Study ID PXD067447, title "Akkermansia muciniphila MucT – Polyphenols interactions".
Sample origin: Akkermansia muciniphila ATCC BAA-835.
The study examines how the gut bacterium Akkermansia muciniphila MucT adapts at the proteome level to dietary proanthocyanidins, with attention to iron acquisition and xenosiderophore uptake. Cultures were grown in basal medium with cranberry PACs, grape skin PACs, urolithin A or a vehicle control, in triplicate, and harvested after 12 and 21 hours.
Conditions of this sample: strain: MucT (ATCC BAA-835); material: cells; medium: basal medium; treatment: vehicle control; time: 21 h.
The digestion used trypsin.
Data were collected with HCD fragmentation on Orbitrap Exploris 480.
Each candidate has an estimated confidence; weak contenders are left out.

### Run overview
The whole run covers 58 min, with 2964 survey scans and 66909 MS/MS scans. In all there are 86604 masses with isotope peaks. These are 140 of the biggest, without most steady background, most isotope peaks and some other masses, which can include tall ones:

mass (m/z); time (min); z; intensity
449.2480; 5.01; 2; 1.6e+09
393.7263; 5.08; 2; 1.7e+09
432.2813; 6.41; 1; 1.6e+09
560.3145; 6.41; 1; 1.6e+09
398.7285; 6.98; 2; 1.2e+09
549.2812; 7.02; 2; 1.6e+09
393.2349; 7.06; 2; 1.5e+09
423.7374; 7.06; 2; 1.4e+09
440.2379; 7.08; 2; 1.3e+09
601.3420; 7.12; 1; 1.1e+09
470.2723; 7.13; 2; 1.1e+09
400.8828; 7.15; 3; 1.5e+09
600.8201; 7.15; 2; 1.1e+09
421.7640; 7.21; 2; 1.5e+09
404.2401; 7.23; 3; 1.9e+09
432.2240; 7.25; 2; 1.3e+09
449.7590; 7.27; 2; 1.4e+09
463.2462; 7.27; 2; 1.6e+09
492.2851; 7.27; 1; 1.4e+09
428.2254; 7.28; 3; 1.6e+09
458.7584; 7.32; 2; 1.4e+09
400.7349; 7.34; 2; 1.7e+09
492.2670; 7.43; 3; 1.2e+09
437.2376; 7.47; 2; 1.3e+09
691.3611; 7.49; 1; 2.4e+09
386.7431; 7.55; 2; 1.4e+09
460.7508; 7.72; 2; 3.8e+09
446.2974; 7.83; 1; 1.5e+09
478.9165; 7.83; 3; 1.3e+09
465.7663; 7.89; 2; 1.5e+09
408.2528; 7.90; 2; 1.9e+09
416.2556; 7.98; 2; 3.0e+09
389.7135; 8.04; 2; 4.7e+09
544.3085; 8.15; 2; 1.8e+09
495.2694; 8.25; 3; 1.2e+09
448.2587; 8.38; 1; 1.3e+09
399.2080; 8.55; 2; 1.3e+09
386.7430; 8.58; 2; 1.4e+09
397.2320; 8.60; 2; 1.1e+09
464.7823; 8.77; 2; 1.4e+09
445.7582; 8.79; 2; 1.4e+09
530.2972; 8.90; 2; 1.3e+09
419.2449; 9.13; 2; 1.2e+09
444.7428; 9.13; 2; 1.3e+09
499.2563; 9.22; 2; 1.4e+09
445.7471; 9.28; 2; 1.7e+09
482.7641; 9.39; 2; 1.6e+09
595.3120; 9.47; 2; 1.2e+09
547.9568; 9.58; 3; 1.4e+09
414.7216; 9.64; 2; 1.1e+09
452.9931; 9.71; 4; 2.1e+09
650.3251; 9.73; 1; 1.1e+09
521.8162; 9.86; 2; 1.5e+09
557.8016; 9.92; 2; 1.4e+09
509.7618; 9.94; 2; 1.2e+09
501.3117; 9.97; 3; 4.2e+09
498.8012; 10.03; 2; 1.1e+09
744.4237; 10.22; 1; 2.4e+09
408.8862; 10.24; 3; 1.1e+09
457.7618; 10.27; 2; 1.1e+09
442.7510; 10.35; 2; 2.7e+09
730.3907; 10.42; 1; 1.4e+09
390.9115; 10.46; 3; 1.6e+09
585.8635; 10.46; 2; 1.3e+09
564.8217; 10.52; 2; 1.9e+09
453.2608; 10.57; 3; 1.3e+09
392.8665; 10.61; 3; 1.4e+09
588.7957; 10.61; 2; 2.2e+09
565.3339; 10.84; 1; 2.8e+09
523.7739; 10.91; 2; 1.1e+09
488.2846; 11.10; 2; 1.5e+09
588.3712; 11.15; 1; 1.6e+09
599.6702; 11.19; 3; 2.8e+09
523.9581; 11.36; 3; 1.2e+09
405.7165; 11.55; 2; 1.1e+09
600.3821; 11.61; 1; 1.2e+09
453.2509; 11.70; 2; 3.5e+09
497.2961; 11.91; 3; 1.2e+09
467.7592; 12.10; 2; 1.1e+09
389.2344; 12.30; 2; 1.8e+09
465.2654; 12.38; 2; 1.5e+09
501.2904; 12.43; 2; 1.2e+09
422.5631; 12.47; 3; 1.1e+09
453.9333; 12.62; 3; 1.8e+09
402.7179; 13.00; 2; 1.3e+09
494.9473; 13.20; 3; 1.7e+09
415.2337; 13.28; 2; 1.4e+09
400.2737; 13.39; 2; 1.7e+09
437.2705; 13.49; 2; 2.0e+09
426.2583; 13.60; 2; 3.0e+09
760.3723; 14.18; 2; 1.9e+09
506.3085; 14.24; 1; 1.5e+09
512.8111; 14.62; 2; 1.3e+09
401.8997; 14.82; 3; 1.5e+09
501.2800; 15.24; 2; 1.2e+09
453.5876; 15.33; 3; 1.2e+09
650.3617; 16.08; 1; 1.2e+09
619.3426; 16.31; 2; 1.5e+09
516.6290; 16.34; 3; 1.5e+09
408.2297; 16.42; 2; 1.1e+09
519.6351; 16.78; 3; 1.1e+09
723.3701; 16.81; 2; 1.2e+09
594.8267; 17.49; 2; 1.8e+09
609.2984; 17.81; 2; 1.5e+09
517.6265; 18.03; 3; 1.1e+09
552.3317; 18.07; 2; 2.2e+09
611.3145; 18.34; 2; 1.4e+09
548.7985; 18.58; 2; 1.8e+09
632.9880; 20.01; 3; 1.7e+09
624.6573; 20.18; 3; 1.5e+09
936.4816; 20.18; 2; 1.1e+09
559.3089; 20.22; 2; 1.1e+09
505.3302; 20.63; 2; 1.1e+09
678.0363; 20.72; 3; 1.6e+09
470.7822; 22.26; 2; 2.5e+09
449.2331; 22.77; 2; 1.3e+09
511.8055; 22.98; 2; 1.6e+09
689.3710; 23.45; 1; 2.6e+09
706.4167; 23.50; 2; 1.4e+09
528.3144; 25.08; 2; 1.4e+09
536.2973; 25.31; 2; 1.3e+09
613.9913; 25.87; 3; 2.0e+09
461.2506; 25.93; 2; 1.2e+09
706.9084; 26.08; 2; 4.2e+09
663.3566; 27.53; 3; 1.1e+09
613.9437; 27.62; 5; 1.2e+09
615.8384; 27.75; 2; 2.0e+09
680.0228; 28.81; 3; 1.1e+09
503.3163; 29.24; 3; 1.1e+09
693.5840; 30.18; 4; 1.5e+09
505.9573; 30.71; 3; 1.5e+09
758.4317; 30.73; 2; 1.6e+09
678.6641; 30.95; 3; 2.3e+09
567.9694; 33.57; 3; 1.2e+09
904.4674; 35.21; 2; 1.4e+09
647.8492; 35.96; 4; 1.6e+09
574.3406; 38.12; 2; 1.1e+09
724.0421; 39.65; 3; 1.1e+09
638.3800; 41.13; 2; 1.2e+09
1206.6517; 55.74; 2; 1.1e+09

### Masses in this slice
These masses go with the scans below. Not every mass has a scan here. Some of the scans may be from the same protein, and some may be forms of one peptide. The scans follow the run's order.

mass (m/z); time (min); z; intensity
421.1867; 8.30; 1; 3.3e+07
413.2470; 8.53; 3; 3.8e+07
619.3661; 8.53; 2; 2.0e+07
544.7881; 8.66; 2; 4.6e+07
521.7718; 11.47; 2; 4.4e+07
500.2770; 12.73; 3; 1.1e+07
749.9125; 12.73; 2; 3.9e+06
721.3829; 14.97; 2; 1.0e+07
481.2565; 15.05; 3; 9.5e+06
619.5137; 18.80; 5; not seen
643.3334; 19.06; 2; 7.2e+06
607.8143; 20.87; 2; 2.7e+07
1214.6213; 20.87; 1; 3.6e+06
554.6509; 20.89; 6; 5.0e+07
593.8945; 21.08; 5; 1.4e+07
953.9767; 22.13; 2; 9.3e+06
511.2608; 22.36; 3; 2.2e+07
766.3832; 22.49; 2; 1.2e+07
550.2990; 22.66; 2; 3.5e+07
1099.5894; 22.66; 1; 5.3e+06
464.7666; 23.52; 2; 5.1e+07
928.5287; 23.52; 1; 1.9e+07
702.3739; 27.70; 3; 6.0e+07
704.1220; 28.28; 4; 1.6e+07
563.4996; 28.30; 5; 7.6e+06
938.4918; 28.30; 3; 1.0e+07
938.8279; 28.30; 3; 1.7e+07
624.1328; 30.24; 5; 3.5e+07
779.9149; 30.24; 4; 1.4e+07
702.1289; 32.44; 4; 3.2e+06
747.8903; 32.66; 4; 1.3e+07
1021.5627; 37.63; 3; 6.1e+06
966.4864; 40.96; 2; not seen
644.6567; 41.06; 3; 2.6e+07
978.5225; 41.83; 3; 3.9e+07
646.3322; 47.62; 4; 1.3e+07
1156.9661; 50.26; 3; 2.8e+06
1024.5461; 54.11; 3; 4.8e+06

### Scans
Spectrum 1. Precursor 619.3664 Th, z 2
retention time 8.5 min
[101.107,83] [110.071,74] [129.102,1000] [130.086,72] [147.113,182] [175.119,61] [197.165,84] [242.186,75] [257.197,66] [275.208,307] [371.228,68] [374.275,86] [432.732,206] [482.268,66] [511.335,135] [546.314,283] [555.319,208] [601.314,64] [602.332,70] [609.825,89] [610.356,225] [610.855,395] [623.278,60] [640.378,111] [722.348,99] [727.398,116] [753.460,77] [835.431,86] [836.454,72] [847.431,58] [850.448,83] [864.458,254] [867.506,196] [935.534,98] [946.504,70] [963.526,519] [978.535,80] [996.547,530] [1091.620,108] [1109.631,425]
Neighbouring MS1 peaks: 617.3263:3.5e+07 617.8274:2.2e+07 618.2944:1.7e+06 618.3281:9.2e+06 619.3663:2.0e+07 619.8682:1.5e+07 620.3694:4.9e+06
Matches: {"KLENLEHVKK": "99%"}
Annotated peaks: a1 at 101.107 | Imm-H at 110.071 | y1-18 at 129.102 | y1-17 at 130.086 | y1 at 147.113 | b2 at 242.186 | y2-18 at 257.197 | y2 at 275.208 | b3 at 371.228 | y3 at 374.275 | b7^2+ at 432.732 | b8^2+ at 482.268 | y4 at 511.335 | b9^2+ at 546.314 | y9^2+ at 555.319 | parent-18^2+ at 610.356 | parent-17^2+ at 610.855 | y5 at 640.378 | b6 at 727.398 | y6 at 753.460 | b7-17 at 847.431 | b7 at 864.458 | y7 at 867.506 | a8 at 935.534 | b8-17 at 946.504 | b8 at 963.526 | y8-18 at 978.535 | y8 at 996.547 | b9 at 1091.620 | y9 at 1109.631

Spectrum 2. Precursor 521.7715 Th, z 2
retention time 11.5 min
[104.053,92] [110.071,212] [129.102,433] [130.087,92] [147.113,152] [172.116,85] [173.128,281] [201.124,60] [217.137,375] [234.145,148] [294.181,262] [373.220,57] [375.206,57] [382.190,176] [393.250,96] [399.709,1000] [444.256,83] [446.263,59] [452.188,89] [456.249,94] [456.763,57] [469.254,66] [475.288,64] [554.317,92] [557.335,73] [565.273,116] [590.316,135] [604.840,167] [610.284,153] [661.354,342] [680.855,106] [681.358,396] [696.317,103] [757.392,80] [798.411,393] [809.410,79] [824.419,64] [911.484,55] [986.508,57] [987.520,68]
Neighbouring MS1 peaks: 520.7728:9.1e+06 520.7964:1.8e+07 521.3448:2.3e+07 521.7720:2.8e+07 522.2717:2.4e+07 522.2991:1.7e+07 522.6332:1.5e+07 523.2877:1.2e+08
Matches: {"MIHADQLSK": "99%"}
Annotated peaks: Imm-M at 104.053 | Imm-H at 110.071 | y1-18 at 129.102 | y1-17 at 130.087 | y1 at 147.113 | internal-LS-28 at 173.128 | internal-LS at 201.124 | a2 at 217.137 | y2 at 234.145 | b3 at 382.190 | y7^2+ at 399.709 | internal-HADQ at 452.188 | y8^2+ at 456.249 | y4 at 475.288 | y5 at 590.316 | y6 at 661.354 | b6 at 696.317 | y7 at 798.411 | b7 at 809.410 | y8 at 911.484

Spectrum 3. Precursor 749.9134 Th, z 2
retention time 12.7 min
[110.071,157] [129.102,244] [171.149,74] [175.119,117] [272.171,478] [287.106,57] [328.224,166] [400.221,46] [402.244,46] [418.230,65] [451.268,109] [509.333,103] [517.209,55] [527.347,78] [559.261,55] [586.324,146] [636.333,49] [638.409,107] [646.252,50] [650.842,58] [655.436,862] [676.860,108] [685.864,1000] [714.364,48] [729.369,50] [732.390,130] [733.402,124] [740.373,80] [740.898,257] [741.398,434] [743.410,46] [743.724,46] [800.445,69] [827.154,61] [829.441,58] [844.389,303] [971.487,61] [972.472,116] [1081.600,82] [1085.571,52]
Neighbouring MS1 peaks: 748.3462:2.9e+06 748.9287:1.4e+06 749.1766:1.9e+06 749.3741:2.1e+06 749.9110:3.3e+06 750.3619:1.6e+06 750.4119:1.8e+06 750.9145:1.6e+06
Matches: {"VVEQCGLDPVRRK": "99%"}
Annotated peaks: y1-18 at 129.102 | a2 at 171.149 | internal-PVRR at 509.333 | b5 at 559.261 | y10^2+ at 586.324 | y5-17 at 638.409 | y11^2+ at 650.842 | y5 at 655.436 | b12^2+ at 676.860 | b7 at 729.369 | parent-18^2+ at 740.898 | parent-17^2+ at 741.398 | b8 at 844.389

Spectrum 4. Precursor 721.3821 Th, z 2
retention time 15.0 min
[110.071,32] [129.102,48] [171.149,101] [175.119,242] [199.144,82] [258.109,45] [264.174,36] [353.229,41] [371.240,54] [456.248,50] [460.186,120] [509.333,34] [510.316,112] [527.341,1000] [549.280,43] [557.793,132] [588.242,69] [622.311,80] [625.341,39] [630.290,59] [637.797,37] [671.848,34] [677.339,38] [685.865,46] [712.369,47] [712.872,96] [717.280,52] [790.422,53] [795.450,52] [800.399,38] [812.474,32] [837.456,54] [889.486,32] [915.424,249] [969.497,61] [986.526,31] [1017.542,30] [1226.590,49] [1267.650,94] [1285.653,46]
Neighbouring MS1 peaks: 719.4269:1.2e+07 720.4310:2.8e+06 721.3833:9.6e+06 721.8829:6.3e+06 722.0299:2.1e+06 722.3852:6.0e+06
Matches: {"VVEQC[Propionamide]GLDPVRR": "90%"}
Annotated peaks: a2 at 171.149 | y1 at 175.119 | b2 at 199.144 | internal-EQ at 258.109 | internal-PVR at 353.229 | b4 at 456.248 | internal-C[Propionamide]GLD at 460.186 | y4-18 at 509.333 | y4-17 at 510.316 | y4 at 527.341 | y9-17^2+ at 549.280 | y9^2+ at 557.793 | y10^2+ at 622.311 | y5-17 at 625.341 | b5 at 630.290 | y11^2+ at 671.848 | parent-17^2+ at 712.872 | y7-17 at 795.450 | b7 at 800.399 | y7 at 812.474 | b8 at 915.424 | y8-17 at 969.497 | y8 at 986.526 | y10-17 at 1226.590 | b11 at 1267.650

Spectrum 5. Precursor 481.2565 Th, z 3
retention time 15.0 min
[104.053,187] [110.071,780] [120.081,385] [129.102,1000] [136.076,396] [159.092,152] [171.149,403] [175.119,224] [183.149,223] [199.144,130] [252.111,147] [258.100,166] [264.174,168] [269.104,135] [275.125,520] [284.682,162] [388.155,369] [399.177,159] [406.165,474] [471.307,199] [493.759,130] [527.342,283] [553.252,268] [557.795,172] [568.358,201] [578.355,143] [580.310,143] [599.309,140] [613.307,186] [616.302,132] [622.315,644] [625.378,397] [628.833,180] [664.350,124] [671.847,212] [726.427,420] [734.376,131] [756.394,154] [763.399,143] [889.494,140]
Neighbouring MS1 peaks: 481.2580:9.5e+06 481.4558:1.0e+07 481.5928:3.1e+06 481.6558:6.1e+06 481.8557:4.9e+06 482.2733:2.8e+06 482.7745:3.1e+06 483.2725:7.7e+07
The same neutral mass as scan 4, at another charge and at about the same time. Recurring here: that scan's b2, y1, y4, y9^2+, y10^2+ and y11^2+.
Matches: {"VVEQC[Propionamide]GLDPVRR": "70%", "something else": "30%"}
Annotated peaks: a2 at 171.149 | y1 at 175.119 | b2 at 199.144 | y4^2+ at 264.174 | y8^2+ at 493.759 | y4 at 527.342 | y9^2+ at 557.795 | y10-18^2+ at 613.307 | y10^2+ at 622.315 | y11^2+ at 671.847

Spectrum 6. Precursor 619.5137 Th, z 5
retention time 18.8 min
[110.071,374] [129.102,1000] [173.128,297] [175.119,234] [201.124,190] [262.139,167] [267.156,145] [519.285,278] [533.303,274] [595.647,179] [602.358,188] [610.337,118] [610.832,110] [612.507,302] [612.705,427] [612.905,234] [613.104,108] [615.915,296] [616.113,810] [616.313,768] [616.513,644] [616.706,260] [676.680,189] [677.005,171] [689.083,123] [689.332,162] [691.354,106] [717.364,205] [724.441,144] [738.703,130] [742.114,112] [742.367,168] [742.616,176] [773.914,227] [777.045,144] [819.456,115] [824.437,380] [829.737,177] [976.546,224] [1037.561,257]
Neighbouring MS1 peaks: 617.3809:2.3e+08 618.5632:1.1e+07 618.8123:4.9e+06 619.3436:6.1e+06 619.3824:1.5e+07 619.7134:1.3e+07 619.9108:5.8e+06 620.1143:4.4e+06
Matches: {"KVIHEGTDADGWHTLTVRAEAGTDTREK": "90%"}
Annotated peaks: Imm-H at 110.071 | y1-18 at 129.102 | y4^2+ at 267.156 | y4 at 533.303 | y16^3+ at 595.647 | parent-18^5+ at 615.915 | parent-17^5+ at 616.113 | parent-17^5+ iso1 at 616.313 | parent-17^5+ iso2 at 616.513 | y18^3+ at 676.680 | y20^3+ at 738.703 | y14^2+ at 773.914 | y21^3+ at 777.045 | y15^2+ at 824.437 | y23^3+ at 829.737

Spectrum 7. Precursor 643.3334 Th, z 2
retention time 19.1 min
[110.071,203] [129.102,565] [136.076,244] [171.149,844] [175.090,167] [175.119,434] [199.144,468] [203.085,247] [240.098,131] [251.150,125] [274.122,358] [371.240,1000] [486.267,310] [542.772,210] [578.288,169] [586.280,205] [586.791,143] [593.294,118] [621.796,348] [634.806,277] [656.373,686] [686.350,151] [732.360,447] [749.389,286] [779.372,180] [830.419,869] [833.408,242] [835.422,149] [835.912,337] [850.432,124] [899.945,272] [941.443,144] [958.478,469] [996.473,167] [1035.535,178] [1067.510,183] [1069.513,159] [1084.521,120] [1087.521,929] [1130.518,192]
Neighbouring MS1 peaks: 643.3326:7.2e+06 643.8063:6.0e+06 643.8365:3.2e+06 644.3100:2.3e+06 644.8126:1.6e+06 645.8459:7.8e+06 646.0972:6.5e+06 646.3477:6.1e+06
Compared with scan 4, this peptide measures about 156.10 Da lighter. The peaks in common include scan 4's b2 and y1. Moved by the same mass: scan 4's y4 to 371.240 (y3 here), y7 to 656.373 (y6 here), y8 to 830.419 (y7 here).
Matches: {"VVEQC[Propionamide]GLDPVR": "90%"}
Annotated peaks: a2 at 171.149 | y1 at 175.119 | b2 at 199.144 | y3 at 371.240 | y4 at 486.267 | y6 at 656.373 | y7 at 830.419 | y8-17 at 941.443 | y8 at 958.478 | y9-18 at 1069.513 | y9 at 1087.521

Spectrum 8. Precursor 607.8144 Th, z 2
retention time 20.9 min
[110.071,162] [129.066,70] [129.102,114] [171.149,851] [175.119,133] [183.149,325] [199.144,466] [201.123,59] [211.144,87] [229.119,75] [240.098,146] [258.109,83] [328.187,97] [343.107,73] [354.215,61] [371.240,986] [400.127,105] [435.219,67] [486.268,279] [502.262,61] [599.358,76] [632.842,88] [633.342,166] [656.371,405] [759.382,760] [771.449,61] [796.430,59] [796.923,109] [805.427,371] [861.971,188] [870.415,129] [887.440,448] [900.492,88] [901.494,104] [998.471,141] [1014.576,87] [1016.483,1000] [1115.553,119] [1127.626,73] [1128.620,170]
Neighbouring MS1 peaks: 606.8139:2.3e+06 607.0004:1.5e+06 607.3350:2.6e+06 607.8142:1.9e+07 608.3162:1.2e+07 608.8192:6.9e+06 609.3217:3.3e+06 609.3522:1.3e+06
Compared with scan 7, this peptide measures about 71.04 Da lighter. Recurring here: that scan's b2, y1, y3, y4 and y6. Shifted by that mass: scan 7's y7 to 759.382, y8 to 887.440, y9 to 1016.483.
Matches: {"VVEQCGLDPVR": "99%"}
Annotated peaks: a2 at 171.149 | y1 at 175.119 | b2 at 199.144 | internal-VE-28 at 201.123 | internal-VE at 229.119 | internal-EQ-18 at 240.098 | internal-EQ at 258.109 | b3 at 328.187 | y3-17 at 354.215 | y3 at 371.240 | y8-18^2+ at 435.219 | y4 at 486.268 | y6 at 656.371 | y7 at 759.382 | y8-17 at 870.415 | y8 at 887.440 | y9-18 at 998.471 | y9 at 1016.483 | y10 at 1115.553

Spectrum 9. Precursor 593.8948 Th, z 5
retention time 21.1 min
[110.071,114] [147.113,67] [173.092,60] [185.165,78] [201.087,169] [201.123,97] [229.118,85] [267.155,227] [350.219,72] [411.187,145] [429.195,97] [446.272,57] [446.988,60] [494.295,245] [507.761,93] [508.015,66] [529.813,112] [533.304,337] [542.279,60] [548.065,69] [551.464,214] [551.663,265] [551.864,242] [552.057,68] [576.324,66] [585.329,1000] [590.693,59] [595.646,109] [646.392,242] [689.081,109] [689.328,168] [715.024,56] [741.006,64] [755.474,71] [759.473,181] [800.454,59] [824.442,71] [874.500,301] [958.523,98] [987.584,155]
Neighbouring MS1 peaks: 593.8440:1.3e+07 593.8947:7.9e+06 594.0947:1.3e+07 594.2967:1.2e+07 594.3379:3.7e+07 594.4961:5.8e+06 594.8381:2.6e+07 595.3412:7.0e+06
Relative to scan 6, the neutral mass is about 128.09 Da lighter. Shared peaks include scan 6's y4, y4^2+, y15^2+ and y16^3+.
Matches: {"VIHEGTDADGWHTLTVRAEAGTDTREK": "60%", "something else": "40%"}
Annotated peaks: Imm-H at 110.071 | y1 at 147.113 | a2 at 185.165 | y4^2+ at 267.155 | b3 at 350.219 | y4 at 533.304 | y25^5+ at 551.464 | y25^5+ iso1 at 551.663 | y25^5+ iso2 at 551.864 | y16^3+ at 595.646 | y19^3+ at 715.024 | y15^2+ at 824.442
Another precursor seems to contribute: EALDLLSGNKK (2+, m/z 594.34): b2 at 201.087 | b4 at 429.195 | y4 at 446.272 | b5 at 542.279 | y6 at 646.392 | y7 at 759.473 | y8 at 874.500 | y9 at 987.584

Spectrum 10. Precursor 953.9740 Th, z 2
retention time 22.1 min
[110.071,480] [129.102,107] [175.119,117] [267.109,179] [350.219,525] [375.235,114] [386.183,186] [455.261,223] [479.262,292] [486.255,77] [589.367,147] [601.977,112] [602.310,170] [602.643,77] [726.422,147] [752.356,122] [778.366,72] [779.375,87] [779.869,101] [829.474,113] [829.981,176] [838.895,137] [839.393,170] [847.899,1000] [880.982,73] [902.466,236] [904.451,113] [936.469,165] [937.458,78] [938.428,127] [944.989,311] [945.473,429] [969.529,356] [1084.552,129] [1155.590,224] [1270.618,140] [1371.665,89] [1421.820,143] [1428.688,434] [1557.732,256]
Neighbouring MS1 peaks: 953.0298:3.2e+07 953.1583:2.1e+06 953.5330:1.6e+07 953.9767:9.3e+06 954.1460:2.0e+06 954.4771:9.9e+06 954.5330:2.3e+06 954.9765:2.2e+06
Matches: {"VIHEGTDADGWHTLTVR": "99%"}
Annotated peaks: Imm-H at 110.071 | y1 at 175.119 | internal-HE at 267.109 | b3 at 350.219 | y3 at 375.235 | b4 at 479.262 | y5 at 589.367 | y6 at 726.422 | b7 at 752.356 | y14^2+ at 779.375 | y15-18^2+ at 838.895 | y15-17^2+ at 839.393 | y15^2+ at 847.899 | b9 at 938.428 | y8 at 969.529 | y9 at 1084.552 | y10 at 1155.590 | y11 at 1270.618 | y12 at 1371.665 | y13 at 1428.688 | y14 at 1557.732

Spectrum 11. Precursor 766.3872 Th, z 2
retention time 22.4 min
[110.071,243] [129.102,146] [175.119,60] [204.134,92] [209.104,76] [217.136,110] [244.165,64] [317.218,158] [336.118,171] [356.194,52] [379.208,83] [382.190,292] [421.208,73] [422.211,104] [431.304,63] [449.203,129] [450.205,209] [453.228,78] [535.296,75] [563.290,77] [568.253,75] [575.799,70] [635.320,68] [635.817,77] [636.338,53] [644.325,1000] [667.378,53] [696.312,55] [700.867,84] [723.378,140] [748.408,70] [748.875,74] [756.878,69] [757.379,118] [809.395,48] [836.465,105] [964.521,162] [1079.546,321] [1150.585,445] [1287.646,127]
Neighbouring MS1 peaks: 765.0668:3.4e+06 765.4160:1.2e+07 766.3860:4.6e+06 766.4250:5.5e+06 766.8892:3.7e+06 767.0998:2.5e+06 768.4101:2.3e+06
Relative to scan 2, this peptide measures about 489.23 Da heavier. Shared peaks include scan 2's b3, b6 and b7. Shifted by that mass: that scan's y2 to 723.378 (y6 here), y4 to 964.521 (y8 here), y5 to 1079.546 (y9 here), y6 to 1150.585 (y10 here), y7 to 1287.646 (y11 here).
Matches: {"MIHADQLSKEFGR": "99%"}
Annotated peaks: Imm-H at 110.071 | y1 at 175.119 | internal-HA at 209.104 | a2 at 217.136 | y3 at 379.208 | b3 at 382.190 | b4 at 453.228 | b5 at 568.253 | y10^2+ at 575.799 | y11-18^2+ at 635.320 | y11-17^2+ at 635.817 | y11^2+ at 644.325 | b6 at 696.312 | y12^2+ at 700.867 | y6 at 723.378 | parent-18^2+ at 757.379 | b7 at 809.395 | y7 at 836.465 | y8 at 964.521 | y9 at 1079.546 | y10 at 1150.585 | y11 at 1287.646

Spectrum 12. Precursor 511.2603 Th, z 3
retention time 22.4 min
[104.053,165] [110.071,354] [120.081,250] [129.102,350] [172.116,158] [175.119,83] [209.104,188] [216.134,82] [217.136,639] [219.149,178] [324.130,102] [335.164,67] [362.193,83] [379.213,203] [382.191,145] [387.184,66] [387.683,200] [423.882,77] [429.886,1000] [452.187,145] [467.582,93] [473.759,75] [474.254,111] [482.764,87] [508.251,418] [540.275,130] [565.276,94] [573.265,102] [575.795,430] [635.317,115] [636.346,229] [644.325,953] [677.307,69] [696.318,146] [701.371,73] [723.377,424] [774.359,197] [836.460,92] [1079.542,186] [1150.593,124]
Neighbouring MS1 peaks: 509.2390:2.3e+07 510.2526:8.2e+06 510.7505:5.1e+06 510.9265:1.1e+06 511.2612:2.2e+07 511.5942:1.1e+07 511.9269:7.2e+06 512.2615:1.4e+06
Same neutral mass as scan 11, at another charge and at about the same time. Shared peaks include scan 11's y1, y3, y6, y7, y9, y10, y10^2+ and y11^2+.
Matches: {"MIHADQLSKEFGR": "99%"}
Annotated peaks: Imm-M at 104.053 | Imm-H at 110.071 | Imm-F at 120.081 | y1 at 175.119 | internal-HA at 209.104 | internal-SK at 216.134 | a2 at 217.136 | internal-HAD at 324.130 | y6^2+ at 362.193 | y3 at 379.213 | b3 at 382.191 | y11^3+ at 429.886 | internal-HADQ at 452.187 | y12^3+ at 467.582 | y8-18^2+ at 473.759 | y8-17^2+ at 474.254 | y8^2+ at 482.764 | y4 at 508.251 | y9^2+ at 540.275 | y10^2+ at 575.795 | y11-18^2+ at 635.317 | y5 at 636.346 | y11^2+ at 644.325 | b6 at 696.318 | y6 at 723.377 | y7 at 836.460 | y9 at 1079.542 | y10 at 1150.593

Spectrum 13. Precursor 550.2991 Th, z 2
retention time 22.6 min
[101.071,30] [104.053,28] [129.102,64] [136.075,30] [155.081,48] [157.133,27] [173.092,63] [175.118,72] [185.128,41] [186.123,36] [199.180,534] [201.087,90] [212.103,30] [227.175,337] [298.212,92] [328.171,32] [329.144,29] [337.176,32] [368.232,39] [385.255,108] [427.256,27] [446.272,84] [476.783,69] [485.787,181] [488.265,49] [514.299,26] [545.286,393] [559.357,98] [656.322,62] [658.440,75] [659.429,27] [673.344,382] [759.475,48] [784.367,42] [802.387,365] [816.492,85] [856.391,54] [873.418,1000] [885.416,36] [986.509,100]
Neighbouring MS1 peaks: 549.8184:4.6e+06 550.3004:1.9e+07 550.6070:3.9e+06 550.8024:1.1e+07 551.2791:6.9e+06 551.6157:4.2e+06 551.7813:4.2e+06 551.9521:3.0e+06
Matches: {"LLAEQGCPLR": "99%"}
Annotated peaks: Imm-Q at 101.071 | internal-LA-28 at 157.133 | internal-AE-28 at 173.092 | y1 at 175.118 | internal-LA at 185.128 | a2 at 199.180 | internal-AE at 201.087 | b2 at 227.175 | b3 at 298.212 | internal-AEQ at 329.144 | y6^2+ at 337.176 | y3-17 at 368.232 | y3 at 385.255 | b4 at 427.256 | y4 at 488.265 | y5 at 545.286 | y6-17 at 656.322 | y6 at 673.344 | y7 at 802.387 | y8-17 at 856.391 | y8 at 873.418 | y9 at 986.509
Another precursor seems to contribute: AGPGGTVIGTLR (2+, m/z 549.82): y4 at 446.272 | y5 at 559.357 | y7 at 759.475 | y8 at 816.492

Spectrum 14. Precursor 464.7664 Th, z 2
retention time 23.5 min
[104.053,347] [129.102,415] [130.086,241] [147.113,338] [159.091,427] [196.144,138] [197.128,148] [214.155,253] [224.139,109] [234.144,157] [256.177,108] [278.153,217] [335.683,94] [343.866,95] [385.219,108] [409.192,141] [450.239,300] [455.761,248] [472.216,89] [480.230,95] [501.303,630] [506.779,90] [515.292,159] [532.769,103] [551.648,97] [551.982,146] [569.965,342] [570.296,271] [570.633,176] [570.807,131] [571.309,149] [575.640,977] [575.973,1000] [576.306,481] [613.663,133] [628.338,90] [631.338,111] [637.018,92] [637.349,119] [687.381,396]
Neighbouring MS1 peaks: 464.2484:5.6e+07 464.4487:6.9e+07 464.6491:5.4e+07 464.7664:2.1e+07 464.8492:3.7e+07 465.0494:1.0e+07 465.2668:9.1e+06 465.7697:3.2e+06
Matches: {"QIWPAVSK": "99%"}
Annotated peaks: y1-18 at 129.102 | y1-17 at 130.086 | y1 at 147.113 | Imm-W at 159.091 | a2 at 214.155 | b2-18 at 224.139 | y2 at 234.144 | y6-17^2+ at 335.683 | parent-18^2+ at 455.761 | y5 at 501.303 | y6 at 687.381

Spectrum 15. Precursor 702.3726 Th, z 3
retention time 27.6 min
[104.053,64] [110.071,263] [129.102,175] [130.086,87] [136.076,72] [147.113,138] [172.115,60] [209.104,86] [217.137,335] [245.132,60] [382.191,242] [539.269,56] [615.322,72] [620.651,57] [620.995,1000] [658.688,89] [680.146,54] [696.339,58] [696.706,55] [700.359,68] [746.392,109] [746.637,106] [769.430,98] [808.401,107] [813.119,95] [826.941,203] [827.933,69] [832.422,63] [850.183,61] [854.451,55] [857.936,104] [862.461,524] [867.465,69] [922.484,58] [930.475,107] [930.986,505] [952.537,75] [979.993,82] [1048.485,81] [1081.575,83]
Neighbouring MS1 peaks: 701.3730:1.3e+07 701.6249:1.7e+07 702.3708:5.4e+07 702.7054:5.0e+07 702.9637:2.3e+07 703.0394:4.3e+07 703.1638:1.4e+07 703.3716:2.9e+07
Against scan 11, this peptide measures about 573.34 Da heavier. Recurring here: scan 11's b3. Moved by the same mass, divided by the ion's charge: scan 11's y3 to 952.537 (y8 here), y10^2+ to 862.461 (y15^2+ here), y11^2+ to 930.986 (y16^2+ here).
Matches: {"MIHADQLSKEFGRFQAVK": "90%"}
Annotated peaks: Imm-M at 104.053 | Imm-H at 110.071 | y1-18 at 129.102 | y1-17 at 130.086 | y1 at 147.113 | internal-HA at 209.104 | a2 at 217.137 | b2 at 245.132 | b3 at 382.191 | y16^3+ at 620.995 | y17^3+ at 658.688 | y13^2+ at 769.430 | y14^2+ at 826.941 | y15^2+ at 862.461 | y16-17^2+ at 922.484 | y16^2+ at 930.986 | y8 at 952.537 | b17^2+ at 979.993 | y9 at 1081.575

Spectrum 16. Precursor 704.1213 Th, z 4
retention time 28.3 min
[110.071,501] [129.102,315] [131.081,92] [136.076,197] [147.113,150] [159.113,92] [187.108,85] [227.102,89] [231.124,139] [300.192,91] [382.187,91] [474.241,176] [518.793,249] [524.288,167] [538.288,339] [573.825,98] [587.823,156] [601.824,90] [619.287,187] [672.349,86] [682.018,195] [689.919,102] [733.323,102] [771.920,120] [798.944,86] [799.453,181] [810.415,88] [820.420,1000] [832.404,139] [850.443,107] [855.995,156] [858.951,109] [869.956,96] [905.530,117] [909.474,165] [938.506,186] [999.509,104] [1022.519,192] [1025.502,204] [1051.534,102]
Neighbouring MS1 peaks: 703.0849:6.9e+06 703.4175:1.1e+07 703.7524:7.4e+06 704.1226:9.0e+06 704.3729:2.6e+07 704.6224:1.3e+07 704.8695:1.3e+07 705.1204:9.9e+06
Matches: {"KHLGYLPEHVPLYDDQRVTEYLK": "90%"}
Annotated peaks: Imm-H at 110.071 | y1-18 at 129.102 | Imm-Y at 136.076 | y1 at 147.113 | internal-PE at 227.102 | y8^2+ at 518.793 | b9^2+ at 538.288 | b10^2+ at 587.823 | y13^2+ at 820.420 | y14^2+ at 869.956 | b8 at 938.506 | b17-18^2+ at 1022.519 | y17^2+ at 1051.534

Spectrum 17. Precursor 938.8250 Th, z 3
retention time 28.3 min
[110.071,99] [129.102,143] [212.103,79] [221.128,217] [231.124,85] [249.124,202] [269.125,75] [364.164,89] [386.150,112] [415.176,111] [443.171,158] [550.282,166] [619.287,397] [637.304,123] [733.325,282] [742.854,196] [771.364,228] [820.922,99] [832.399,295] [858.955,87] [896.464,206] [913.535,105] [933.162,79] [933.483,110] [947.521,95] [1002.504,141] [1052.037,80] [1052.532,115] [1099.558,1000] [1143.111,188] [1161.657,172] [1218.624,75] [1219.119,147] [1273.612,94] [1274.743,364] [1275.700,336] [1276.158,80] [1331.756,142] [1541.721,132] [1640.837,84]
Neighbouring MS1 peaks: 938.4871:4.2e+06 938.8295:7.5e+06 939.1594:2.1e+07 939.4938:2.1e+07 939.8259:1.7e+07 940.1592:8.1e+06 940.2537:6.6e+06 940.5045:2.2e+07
Matches: unassigned

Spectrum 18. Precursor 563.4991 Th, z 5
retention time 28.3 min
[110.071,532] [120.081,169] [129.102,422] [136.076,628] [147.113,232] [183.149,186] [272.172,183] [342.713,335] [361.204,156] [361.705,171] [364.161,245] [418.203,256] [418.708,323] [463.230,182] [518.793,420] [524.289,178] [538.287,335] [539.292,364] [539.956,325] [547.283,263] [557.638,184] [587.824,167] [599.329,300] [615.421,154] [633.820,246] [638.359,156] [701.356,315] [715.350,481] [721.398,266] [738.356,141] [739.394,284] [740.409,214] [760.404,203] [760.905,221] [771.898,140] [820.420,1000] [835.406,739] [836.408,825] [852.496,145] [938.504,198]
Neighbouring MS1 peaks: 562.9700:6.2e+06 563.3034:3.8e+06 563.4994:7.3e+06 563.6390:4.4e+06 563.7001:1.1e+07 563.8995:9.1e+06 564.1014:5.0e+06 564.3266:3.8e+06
The same neutral mass as scan 16, at another charge and at about the same time. The peaks in common include that scan's b8, b9^2+, b10^2+, y1, y8^2+ and y13^2+.
Matches: {"KHLGYLPEHVPLYDDQRVTEYLK": "90%"}
Annotated peaks: Imm-H at 110.071 | y1-18 at 129.102 | Imm-Y at 136.076 | y1 at 147.113 | internal-PEH at 364.161 | internal-PEHV at 463.230 | y8^2+ at 518.793 | b9^2+ at 538.287 | y13^3+ at 547.283 | b10^2+ at 587.824 | b5 at 599.329 | y10^2+ at 633.820 | y17^3+ at 701.356 | y11^2+ at 715.350 | y12^2+ at 771.898 | y13^2+ at 820.420 | b8 at 938.504

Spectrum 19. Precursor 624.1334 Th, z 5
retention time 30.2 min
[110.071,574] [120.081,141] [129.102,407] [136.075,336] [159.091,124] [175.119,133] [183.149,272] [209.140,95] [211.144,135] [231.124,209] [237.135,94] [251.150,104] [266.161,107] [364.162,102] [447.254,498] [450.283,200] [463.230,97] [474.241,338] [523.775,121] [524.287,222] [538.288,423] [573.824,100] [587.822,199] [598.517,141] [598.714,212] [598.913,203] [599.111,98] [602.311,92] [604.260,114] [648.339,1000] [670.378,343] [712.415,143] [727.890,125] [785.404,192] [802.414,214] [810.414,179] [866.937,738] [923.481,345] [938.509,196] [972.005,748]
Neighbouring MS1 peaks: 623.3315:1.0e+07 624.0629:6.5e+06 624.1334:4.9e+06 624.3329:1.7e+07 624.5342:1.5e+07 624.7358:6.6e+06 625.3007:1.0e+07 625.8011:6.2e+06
Relative to scan 18, the neutral mass is about 303.17 Da heavier. The peaks in common include that scan's b8, b9^2+ and b10^2+. Shifted by that mass, divided by the ion's charge: scan 18's y1 to 450.283 (y3 here), y8^2+ to 670.378 (y10^2+ here), y10^2+ to 785.404 (y12^2+ here), y11^2+ to 866.937 (y13^2+ here), y12^2+ to 923.481 (y14^2+ here).
Matches: {"KHLGYLPEHVPLYDDQRVTEYLKFR": "99%"}
Annotated peaks: Imm-H at 110.071 | Imm-F at 120.081 | Imm-Y at 136.075 | y1 at 175.119 | internal-LP-28 at 183.149 | internal-HV-28 at 209.140 | internal-LP at 211.144 | internal-HV at 237.135 | internal-HL at 251.150 | b2 at 266.161 | internal-PEH at 364.162 | y10^3+ at 447.254 | y3 at 450.283 | internal-PEHV at 463.230 | b9^2+ at 538.288 | b10^2+ at 587.822 | y24^5+ at 598.517 | y24^5+ iso1 at 598.714 | y24^5+ iso2 at 598.913 | y24^5+ iso3 at 599.111 | internal-PLYDD at 604.260 | y15^3+ at 648.339 | y10^2+ at 670.378 | b6 at 712.415 | y11^2+ at 727.890 | y12^2+ at 785.404 | y19^3+ at 802.414 | y13^2+ at 866.937 | y14^2+ at 923.481 | b8 at 938.509 | y15^2+ at 972.005

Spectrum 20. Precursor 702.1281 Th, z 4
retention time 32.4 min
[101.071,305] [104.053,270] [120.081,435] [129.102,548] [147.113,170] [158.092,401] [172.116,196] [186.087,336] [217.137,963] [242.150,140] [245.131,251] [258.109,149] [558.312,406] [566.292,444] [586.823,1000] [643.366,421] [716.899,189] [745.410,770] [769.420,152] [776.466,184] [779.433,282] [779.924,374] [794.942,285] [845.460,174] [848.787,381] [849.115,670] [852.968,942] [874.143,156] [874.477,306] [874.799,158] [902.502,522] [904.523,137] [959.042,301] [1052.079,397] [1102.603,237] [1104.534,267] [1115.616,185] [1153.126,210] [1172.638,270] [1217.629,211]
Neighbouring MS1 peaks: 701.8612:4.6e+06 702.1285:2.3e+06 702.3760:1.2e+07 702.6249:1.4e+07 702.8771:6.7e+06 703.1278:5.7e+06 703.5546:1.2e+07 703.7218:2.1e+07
Matches: {"NASFQIEKGEIVGFLGPNGAGKTTTLR": "90%"}
Annotated peaks: Imm-Q at 101.071 | Imm-F at 120.081 | a2 at 158.092 | b2 at 186.087 | y11^2+ at 558.312 | y12^2+ at 586.823 | y13^2+ at 643.366 | y14^2+ at 716.899 | y15^2+ at 745.410 | y7 at 776.466 | y16^2+ at 794.942 | y25^3+ at 874.143 | y25^3+ iso1 at 874.477 | y9 at 904.523 | b10 at 1104.534 | y11 at 1115.616 | y12 at 1172.638

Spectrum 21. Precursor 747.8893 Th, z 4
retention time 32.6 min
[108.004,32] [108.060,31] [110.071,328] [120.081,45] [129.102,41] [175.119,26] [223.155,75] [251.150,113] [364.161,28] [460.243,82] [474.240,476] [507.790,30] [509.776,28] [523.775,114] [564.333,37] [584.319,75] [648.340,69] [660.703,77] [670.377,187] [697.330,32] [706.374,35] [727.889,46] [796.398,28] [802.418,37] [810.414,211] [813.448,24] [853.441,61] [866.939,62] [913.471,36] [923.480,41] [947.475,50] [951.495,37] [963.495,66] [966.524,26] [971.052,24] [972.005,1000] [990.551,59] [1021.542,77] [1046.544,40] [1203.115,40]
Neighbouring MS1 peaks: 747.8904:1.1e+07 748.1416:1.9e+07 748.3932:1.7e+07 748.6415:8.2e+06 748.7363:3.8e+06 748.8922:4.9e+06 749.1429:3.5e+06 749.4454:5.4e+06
Against scan 19, this peptide measures about 128.10 Da lighter. The peaks in common include that scan's y1, y10^2+, y11^2+, y13^2+, y14^2+, y15^2+, y15^3+ and y19^3+. Moved by the same mass, divided by the ion's charge: that scan's b6 to 584.319 (b5 here), b8 to 810.414 (b7 here), b9^2+ to 474.240 (b8^2+ here), b10^2+ to 523.775 (b9^2+ here).
Matches: {"HLGYLPEHVPLYDDQRVTEYLKFR": "90%"}
Annotated peaks: Imm-H at 110.071 | Imm-F at 120.081 | y1 at 175.119 | a2 at 223.155 | b2 at 251.150 | internal-PEH at 364.161 | b8^2+ at 474.240 | b9^2+ at 523.775 | b5 at 584.319 | y15^3+ at 648.340 | y10^2+ at 670.377 | y11^2+ at 727.889 | y19^3+ at 802.418 | b7 at 810.414 | y13^2+ at 866.939 | y22^3+ at 913.471 | y14^2+ at 923.480 | b8 at 947.475 | y15-17^2+ at 963.495 | y15^2+ at 972.005 | y16^2+ at 1021.542 | b9 at 1046.544 | y19^2+ at 1203.115

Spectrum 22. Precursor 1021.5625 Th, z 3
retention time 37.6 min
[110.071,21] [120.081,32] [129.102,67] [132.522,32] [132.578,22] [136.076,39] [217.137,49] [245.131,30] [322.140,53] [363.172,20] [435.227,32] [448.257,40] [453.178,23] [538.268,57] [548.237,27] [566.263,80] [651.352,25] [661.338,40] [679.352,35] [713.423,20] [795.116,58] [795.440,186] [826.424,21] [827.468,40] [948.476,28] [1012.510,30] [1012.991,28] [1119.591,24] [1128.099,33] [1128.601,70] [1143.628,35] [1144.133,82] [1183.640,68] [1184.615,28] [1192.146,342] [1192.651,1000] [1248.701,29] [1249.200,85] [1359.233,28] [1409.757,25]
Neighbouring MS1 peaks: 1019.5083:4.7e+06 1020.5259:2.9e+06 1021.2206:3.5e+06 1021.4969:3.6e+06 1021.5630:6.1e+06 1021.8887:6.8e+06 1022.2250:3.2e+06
Matches: {"MLTGYLPPTSGTATIAGFDIVKNPLEARK with an M+1 precursor": "55%", "something else": "45%"}
Annotated peaks: Imm-F at 120.081 | y1-18 at 129.102 | Imm-Y at 136.076 | a2 at 217.137 | b2 at 245.131 | internal-TGY at 322.140 | a5 at 538.268 | b5 at 566.263 | a6 at 651.352 | b6-18 at 661.338 | b6 at 679.352 | y6 at 713.423 | y7 at 827.468 | y22^2+ at 1143.628 | y22^2+ iso1 at 1144.133 | y23-17^2+ at 1183.640 | y23^2+ at 1192.146 | y23^2+ iso1 at 1192.651 | y24^2+ at 1248.701 | y24^2+ iso1 at 1249.200

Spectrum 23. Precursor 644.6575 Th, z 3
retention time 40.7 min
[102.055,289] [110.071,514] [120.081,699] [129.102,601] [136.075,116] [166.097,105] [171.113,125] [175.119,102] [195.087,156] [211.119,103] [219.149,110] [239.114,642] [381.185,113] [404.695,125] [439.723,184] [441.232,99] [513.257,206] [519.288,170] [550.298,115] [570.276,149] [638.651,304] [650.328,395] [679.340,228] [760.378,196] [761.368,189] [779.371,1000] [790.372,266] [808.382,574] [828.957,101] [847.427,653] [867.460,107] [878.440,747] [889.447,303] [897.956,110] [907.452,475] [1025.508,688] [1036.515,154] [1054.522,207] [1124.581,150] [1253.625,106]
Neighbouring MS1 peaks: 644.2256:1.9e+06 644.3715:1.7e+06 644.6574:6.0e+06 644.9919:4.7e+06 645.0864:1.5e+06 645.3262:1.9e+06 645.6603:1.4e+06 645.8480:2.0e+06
Matches: {"HTPTLEEVFVEMTRKD": "99%"}
Annotated peaks: Imm-E at 102.055 | Imm-H at 110.071 | Imm-F at 120.081 | a2 at 211.119 | b2 at 239.114 | y6-18^2+ at 381.185 | b7^2+ at 404.695 | y7^2+ at 439.723 | internal-PTLE at 441.232 | y8^2+ at 513.257 | y4 at 519.288 | b5 at 550.298 | internal-PTLEE at 570.276 | parent-18^3+ at 638.651 | y5 at 650.328 | b6 at 679.340 | y6-18 at 761.368 | y6 at 779.371 | b7-18 at 790.372 | b7 at 808.382 | y14^2+ at 847.427 | y7 at 878.440 | b8-18 at 889.447 | y15^2+ at 897.956 | b8 at 907.452 | y8 at 1025.508 | b9-18 at 1036.515 | b9 at 1054.522 | y9 at 1124.581 | y10 at 1253.625

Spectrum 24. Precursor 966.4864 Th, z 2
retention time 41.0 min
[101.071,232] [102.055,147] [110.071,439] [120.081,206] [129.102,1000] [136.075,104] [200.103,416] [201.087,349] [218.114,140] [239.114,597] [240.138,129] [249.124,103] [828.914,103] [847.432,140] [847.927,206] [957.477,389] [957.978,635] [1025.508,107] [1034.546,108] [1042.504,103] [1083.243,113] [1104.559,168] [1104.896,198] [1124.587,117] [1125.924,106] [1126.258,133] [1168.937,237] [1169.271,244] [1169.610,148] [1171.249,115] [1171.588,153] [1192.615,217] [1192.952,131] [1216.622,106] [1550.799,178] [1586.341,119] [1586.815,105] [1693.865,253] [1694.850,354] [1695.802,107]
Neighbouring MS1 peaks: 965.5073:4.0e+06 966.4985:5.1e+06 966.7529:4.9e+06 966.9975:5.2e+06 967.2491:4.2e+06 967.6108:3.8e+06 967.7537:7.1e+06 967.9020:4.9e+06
The same neutral mass as scan 23, at another charge and at about the same time. The peaks in common include scan 23's b2, y8, y9 and y14^2+.
Matches: {"HTPTLEEVFVEMTRKD": "60%", "something else": "40%"}
Annotated peaks: Imm-E at 102.055 | Imm-H at 110.071 | Imm-F at 120.081 | b2 at 239.114 | y14^2+ at 847.432 | y14^2+ iso1 at 847.927 | parent-18^2+ at 957.477 | parent-17^2+ at 957.978 | y8 at 1025.508 | y9 at 1124.587 | y14 at 1693.865

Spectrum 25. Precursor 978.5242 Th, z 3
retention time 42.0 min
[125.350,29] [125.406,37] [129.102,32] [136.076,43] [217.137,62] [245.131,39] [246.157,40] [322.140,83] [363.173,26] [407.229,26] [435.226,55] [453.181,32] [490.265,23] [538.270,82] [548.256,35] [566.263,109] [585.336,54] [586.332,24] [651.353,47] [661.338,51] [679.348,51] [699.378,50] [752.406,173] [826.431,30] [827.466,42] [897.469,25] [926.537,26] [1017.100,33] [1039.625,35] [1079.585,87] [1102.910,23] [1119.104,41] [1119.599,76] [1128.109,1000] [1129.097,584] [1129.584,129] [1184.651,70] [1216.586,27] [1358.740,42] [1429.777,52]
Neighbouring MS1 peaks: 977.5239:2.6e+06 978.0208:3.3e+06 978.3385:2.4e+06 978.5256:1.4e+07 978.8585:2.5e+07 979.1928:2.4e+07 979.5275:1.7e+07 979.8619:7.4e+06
Matches: {"MLTGYLPPTSGTATIAGFDIVKNPLEAR": "90%"}
Annotated peaks: Imm-Y at 136.076 | a2 at 217.137 | b2 at 245.131 | y2 at 246.157 | internal-TGY at 322.140 | internal-LTGY at 435.226 | a5 at 538.270 | b5-18 at 548.256 | b5 at 566.263 | y5 at 585.336 | a6 at 651.353 | b6-18 at 661.338 | b6 at 679.348 | y6 at 699.378 | y7 at 827.466 | y8 at 926.537 | y9 at 1039.625 | y21^2+ at 1079.585 | y22-18^2+ at 1119.104 | y22-17^2+ at 1119.599 | y22^2+ at 1128.109 | y23^2+ at 1184.651 | y12 at 1358.740 | y13 at 1429.777

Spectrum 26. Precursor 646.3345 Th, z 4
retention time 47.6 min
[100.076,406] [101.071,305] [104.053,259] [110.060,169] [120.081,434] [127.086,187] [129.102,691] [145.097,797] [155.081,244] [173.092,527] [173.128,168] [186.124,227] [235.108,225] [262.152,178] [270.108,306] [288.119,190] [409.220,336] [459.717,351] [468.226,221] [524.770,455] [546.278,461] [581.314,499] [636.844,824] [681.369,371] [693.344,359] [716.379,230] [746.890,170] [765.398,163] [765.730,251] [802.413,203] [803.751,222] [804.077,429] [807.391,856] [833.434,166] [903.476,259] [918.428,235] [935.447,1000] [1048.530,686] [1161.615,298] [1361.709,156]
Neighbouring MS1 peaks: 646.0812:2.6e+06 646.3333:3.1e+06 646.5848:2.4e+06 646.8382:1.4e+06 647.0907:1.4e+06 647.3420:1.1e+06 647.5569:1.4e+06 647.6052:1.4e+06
Matches: no peptide assigned

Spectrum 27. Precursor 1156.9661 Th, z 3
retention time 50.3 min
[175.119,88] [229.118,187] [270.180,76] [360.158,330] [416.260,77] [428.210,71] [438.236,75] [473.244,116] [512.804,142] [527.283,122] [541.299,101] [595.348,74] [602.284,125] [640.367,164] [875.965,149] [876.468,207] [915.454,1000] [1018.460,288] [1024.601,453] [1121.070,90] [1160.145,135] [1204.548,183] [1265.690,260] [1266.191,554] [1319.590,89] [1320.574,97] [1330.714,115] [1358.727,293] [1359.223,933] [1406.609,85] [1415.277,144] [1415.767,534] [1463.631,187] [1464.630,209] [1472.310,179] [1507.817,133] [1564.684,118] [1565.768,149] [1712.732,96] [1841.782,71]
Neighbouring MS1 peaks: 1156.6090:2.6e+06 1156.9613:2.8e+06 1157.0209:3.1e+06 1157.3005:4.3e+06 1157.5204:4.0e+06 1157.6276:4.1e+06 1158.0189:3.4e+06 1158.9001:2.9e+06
Matches: {"VGLADALLGEPDLLILDEPTNGLDPNQIRQIR": "90%"}
Annotated peaks: y1 at 175.119 | b3 at 270.180 | y3 at 416.260 | b5-18 at 438.236 | y8^2+ at 512.804 | b6 at 527.283 | b7 at 640.367 | y15^2+ at 875.965 | y15^2+ iso1 at 876.468 | y8 at 1024.601 | y22^2+ at 1265.690 | y22^2+ iso1 at 1266.191 | y24^2+ at 1358.727 | y25^2+ at 1415.277 | y13-17 at 1507.817

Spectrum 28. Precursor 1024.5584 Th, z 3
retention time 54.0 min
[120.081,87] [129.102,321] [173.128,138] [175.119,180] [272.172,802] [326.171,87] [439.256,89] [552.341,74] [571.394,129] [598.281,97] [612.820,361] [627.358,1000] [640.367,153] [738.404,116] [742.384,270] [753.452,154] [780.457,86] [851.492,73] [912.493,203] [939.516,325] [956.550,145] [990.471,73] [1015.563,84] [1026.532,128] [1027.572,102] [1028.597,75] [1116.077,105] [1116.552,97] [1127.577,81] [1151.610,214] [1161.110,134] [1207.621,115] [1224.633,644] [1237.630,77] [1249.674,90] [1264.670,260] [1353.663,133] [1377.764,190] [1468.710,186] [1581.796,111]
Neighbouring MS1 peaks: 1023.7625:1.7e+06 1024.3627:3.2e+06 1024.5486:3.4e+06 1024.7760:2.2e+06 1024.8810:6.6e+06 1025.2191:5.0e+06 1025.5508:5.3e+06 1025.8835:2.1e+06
Matches: {"VGLADALLGEPDLLILDEPTNGLDPNQIR": "90%"}
Annotated peaks: a2 at 129.102 | y1 at 175.119 | internal-PDL at 326.171 | internal-PDLL at 439.256 | internal-PDLLI at 552.341 | internal-PTNGLD at 598.281 | y11^2+ at 612.820 | y5 at 627.358 | b7 at 640.367 | y6 at 742.384 | b8 at 753.452 | y8 at 912.493 | b10 at 939.516 | y9 at 1026.532 | y10 at 1127.577 | y11 at 1224.633 | b13 at 1264.670 | b14 at 1377.764 | y13 at 1468.710 | y14 at 1581.796

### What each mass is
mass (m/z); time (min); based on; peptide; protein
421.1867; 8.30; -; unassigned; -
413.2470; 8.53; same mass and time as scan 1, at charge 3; KLENLEHVKK; ABC transporter related (B2UL61)
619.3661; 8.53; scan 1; KLENLEHVKK; ABC transporter related (B2UL61)
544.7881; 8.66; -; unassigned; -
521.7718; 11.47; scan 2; MIHADQLSK; ABC transporter related (B2UL61)
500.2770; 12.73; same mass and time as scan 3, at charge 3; VVEQCGLDPVRRK; ABC transporter related (B2UL61)
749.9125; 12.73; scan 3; VVEQCGLDPVRRK; ABC transporter related (B2UL61)
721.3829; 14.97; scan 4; VVEQC[Propionamide]GLDPVRR; ABC transporter related (B2UL61)
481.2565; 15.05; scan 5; VVEQC[Propionamide]GLDPVRR (uncertain); ABC transporter related (B2UL61), if the peptide is right
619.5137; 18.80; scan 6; KVIHEGTDADGWHTLTVRAEAGTDTREK; ABC transporter related (B2UL61)
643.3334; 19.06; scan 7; VVEQC[Propionamide]GLDPVR; ABC transporter related (B2UL61)
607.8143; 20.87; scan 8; VVEQCGLDPVR; ABC transporter related (B2UL61)
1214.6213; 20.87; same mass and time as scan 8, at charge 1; VVEQCGLDPVR; ABC transporter related (B2UL61)
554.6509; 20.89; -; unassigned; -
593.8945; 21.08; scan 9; VIHEGTDADGWHTLTVRAEAGTDTREK (uncertain); ABC transporter related (B2UL61), if the peptide is right
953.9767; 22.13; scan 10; VIHEGTDADGWHTLTVR; ABC transporter related (B2UL61)
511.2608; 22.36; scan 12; MIHADQLSKEFGR; ABC transporter related (B2UL61)
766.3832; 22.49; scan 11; MIHADQLSKEFGR; ABC transporter related (B2UL61)
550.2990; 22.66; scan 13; LLAEQGCPLR; ABC transporter related (B2UL61)
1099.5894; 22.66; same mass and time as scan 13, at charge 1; LLAEQGCPLR; ABC transporter related (B2UL61)
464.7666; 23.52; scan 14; QIWPAVSK; ABC transporter related (B2UL61)
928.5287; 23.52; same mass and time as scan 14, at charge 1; QIWPAVSK; ABC transporter related (B2UL61)
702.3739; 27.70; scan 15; MIHADQLSKEFGRFQAVK; ABC transporter related (B2UL61)
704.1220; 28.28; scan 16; KHLGYLPEHVPLYDDQRVTEYLK; ABC transporter related (B2UL61)
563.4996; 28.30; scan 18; KHLGYLPEHVPLYDDQRVTEYLK; ABC transporter related (B2UL61)
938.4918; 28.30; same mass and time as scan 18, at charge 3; KHLGYLPEHVPLYDDQRVTEYLK; ABC transporter related (B2UL61)
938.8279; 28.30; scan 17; unassigned; -
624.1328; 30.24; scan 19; KHLGYLPEHVPLYDDQRVTEYLKFR; ABC transporter related (B2UL61)
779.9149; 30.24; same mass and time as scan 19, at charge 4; KHLGYLPEHVPLYDDQRVTEYLKFR; ABC transporter related (B2UL61)
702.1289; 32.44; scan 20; NASFQIEKGEIVGFLGPNGAGKTTTLR; ABC transporter related (B2UL61)
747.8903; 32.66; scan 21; HLGYLPEHVPLYDDQRVTEYLKFR; ABC transporter related (B2UL61)
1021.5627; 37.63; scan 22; MLTGYLPPTSGTATIAGFDIVKNPLEARK with an M+1 precursor (uncertain); ABC transporter related (B2UL61), if the peptide is right
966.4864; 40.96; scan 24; HTPTLEEVFVEMTRKD (uncertain); ABC transporter related (B2UL61), if the peptide is right
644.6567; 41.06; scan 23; HTPTLEEVFVEMTRKD; ABC transporter related (B2UL61)
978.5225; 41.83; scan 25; MLTGYLPPTSGTATIAGFDIVKNPLEAR; ABC transporter related (B2UL61)
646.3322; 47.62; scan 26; unassigned; -
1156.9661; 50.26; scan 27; VGLADALLGEPDLLILDEPTNGLDPNQIRQIR; ABC transporter related (B2UL61)
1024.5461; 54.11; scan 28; VGLADALLGEPDLLILDEPTNGLDPNQIR; ABC transporter related (B2UL61)

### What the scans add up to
- Scans 1, 2, 3, 4, 6, 7, 8, 10, 11, 12, 13, 14, 15, 16, 18, 19, 20, 21, 23, 25, 27 and 28: 19 peptides of ABC transporter related (Amuc_0003, B2UL61). These scans cover residues 1-98, 108-128, 141-172, 242-278, 282-291 and 296-311 of its 311 residues. Scans 5, 9, 22 and 24 may belong here too.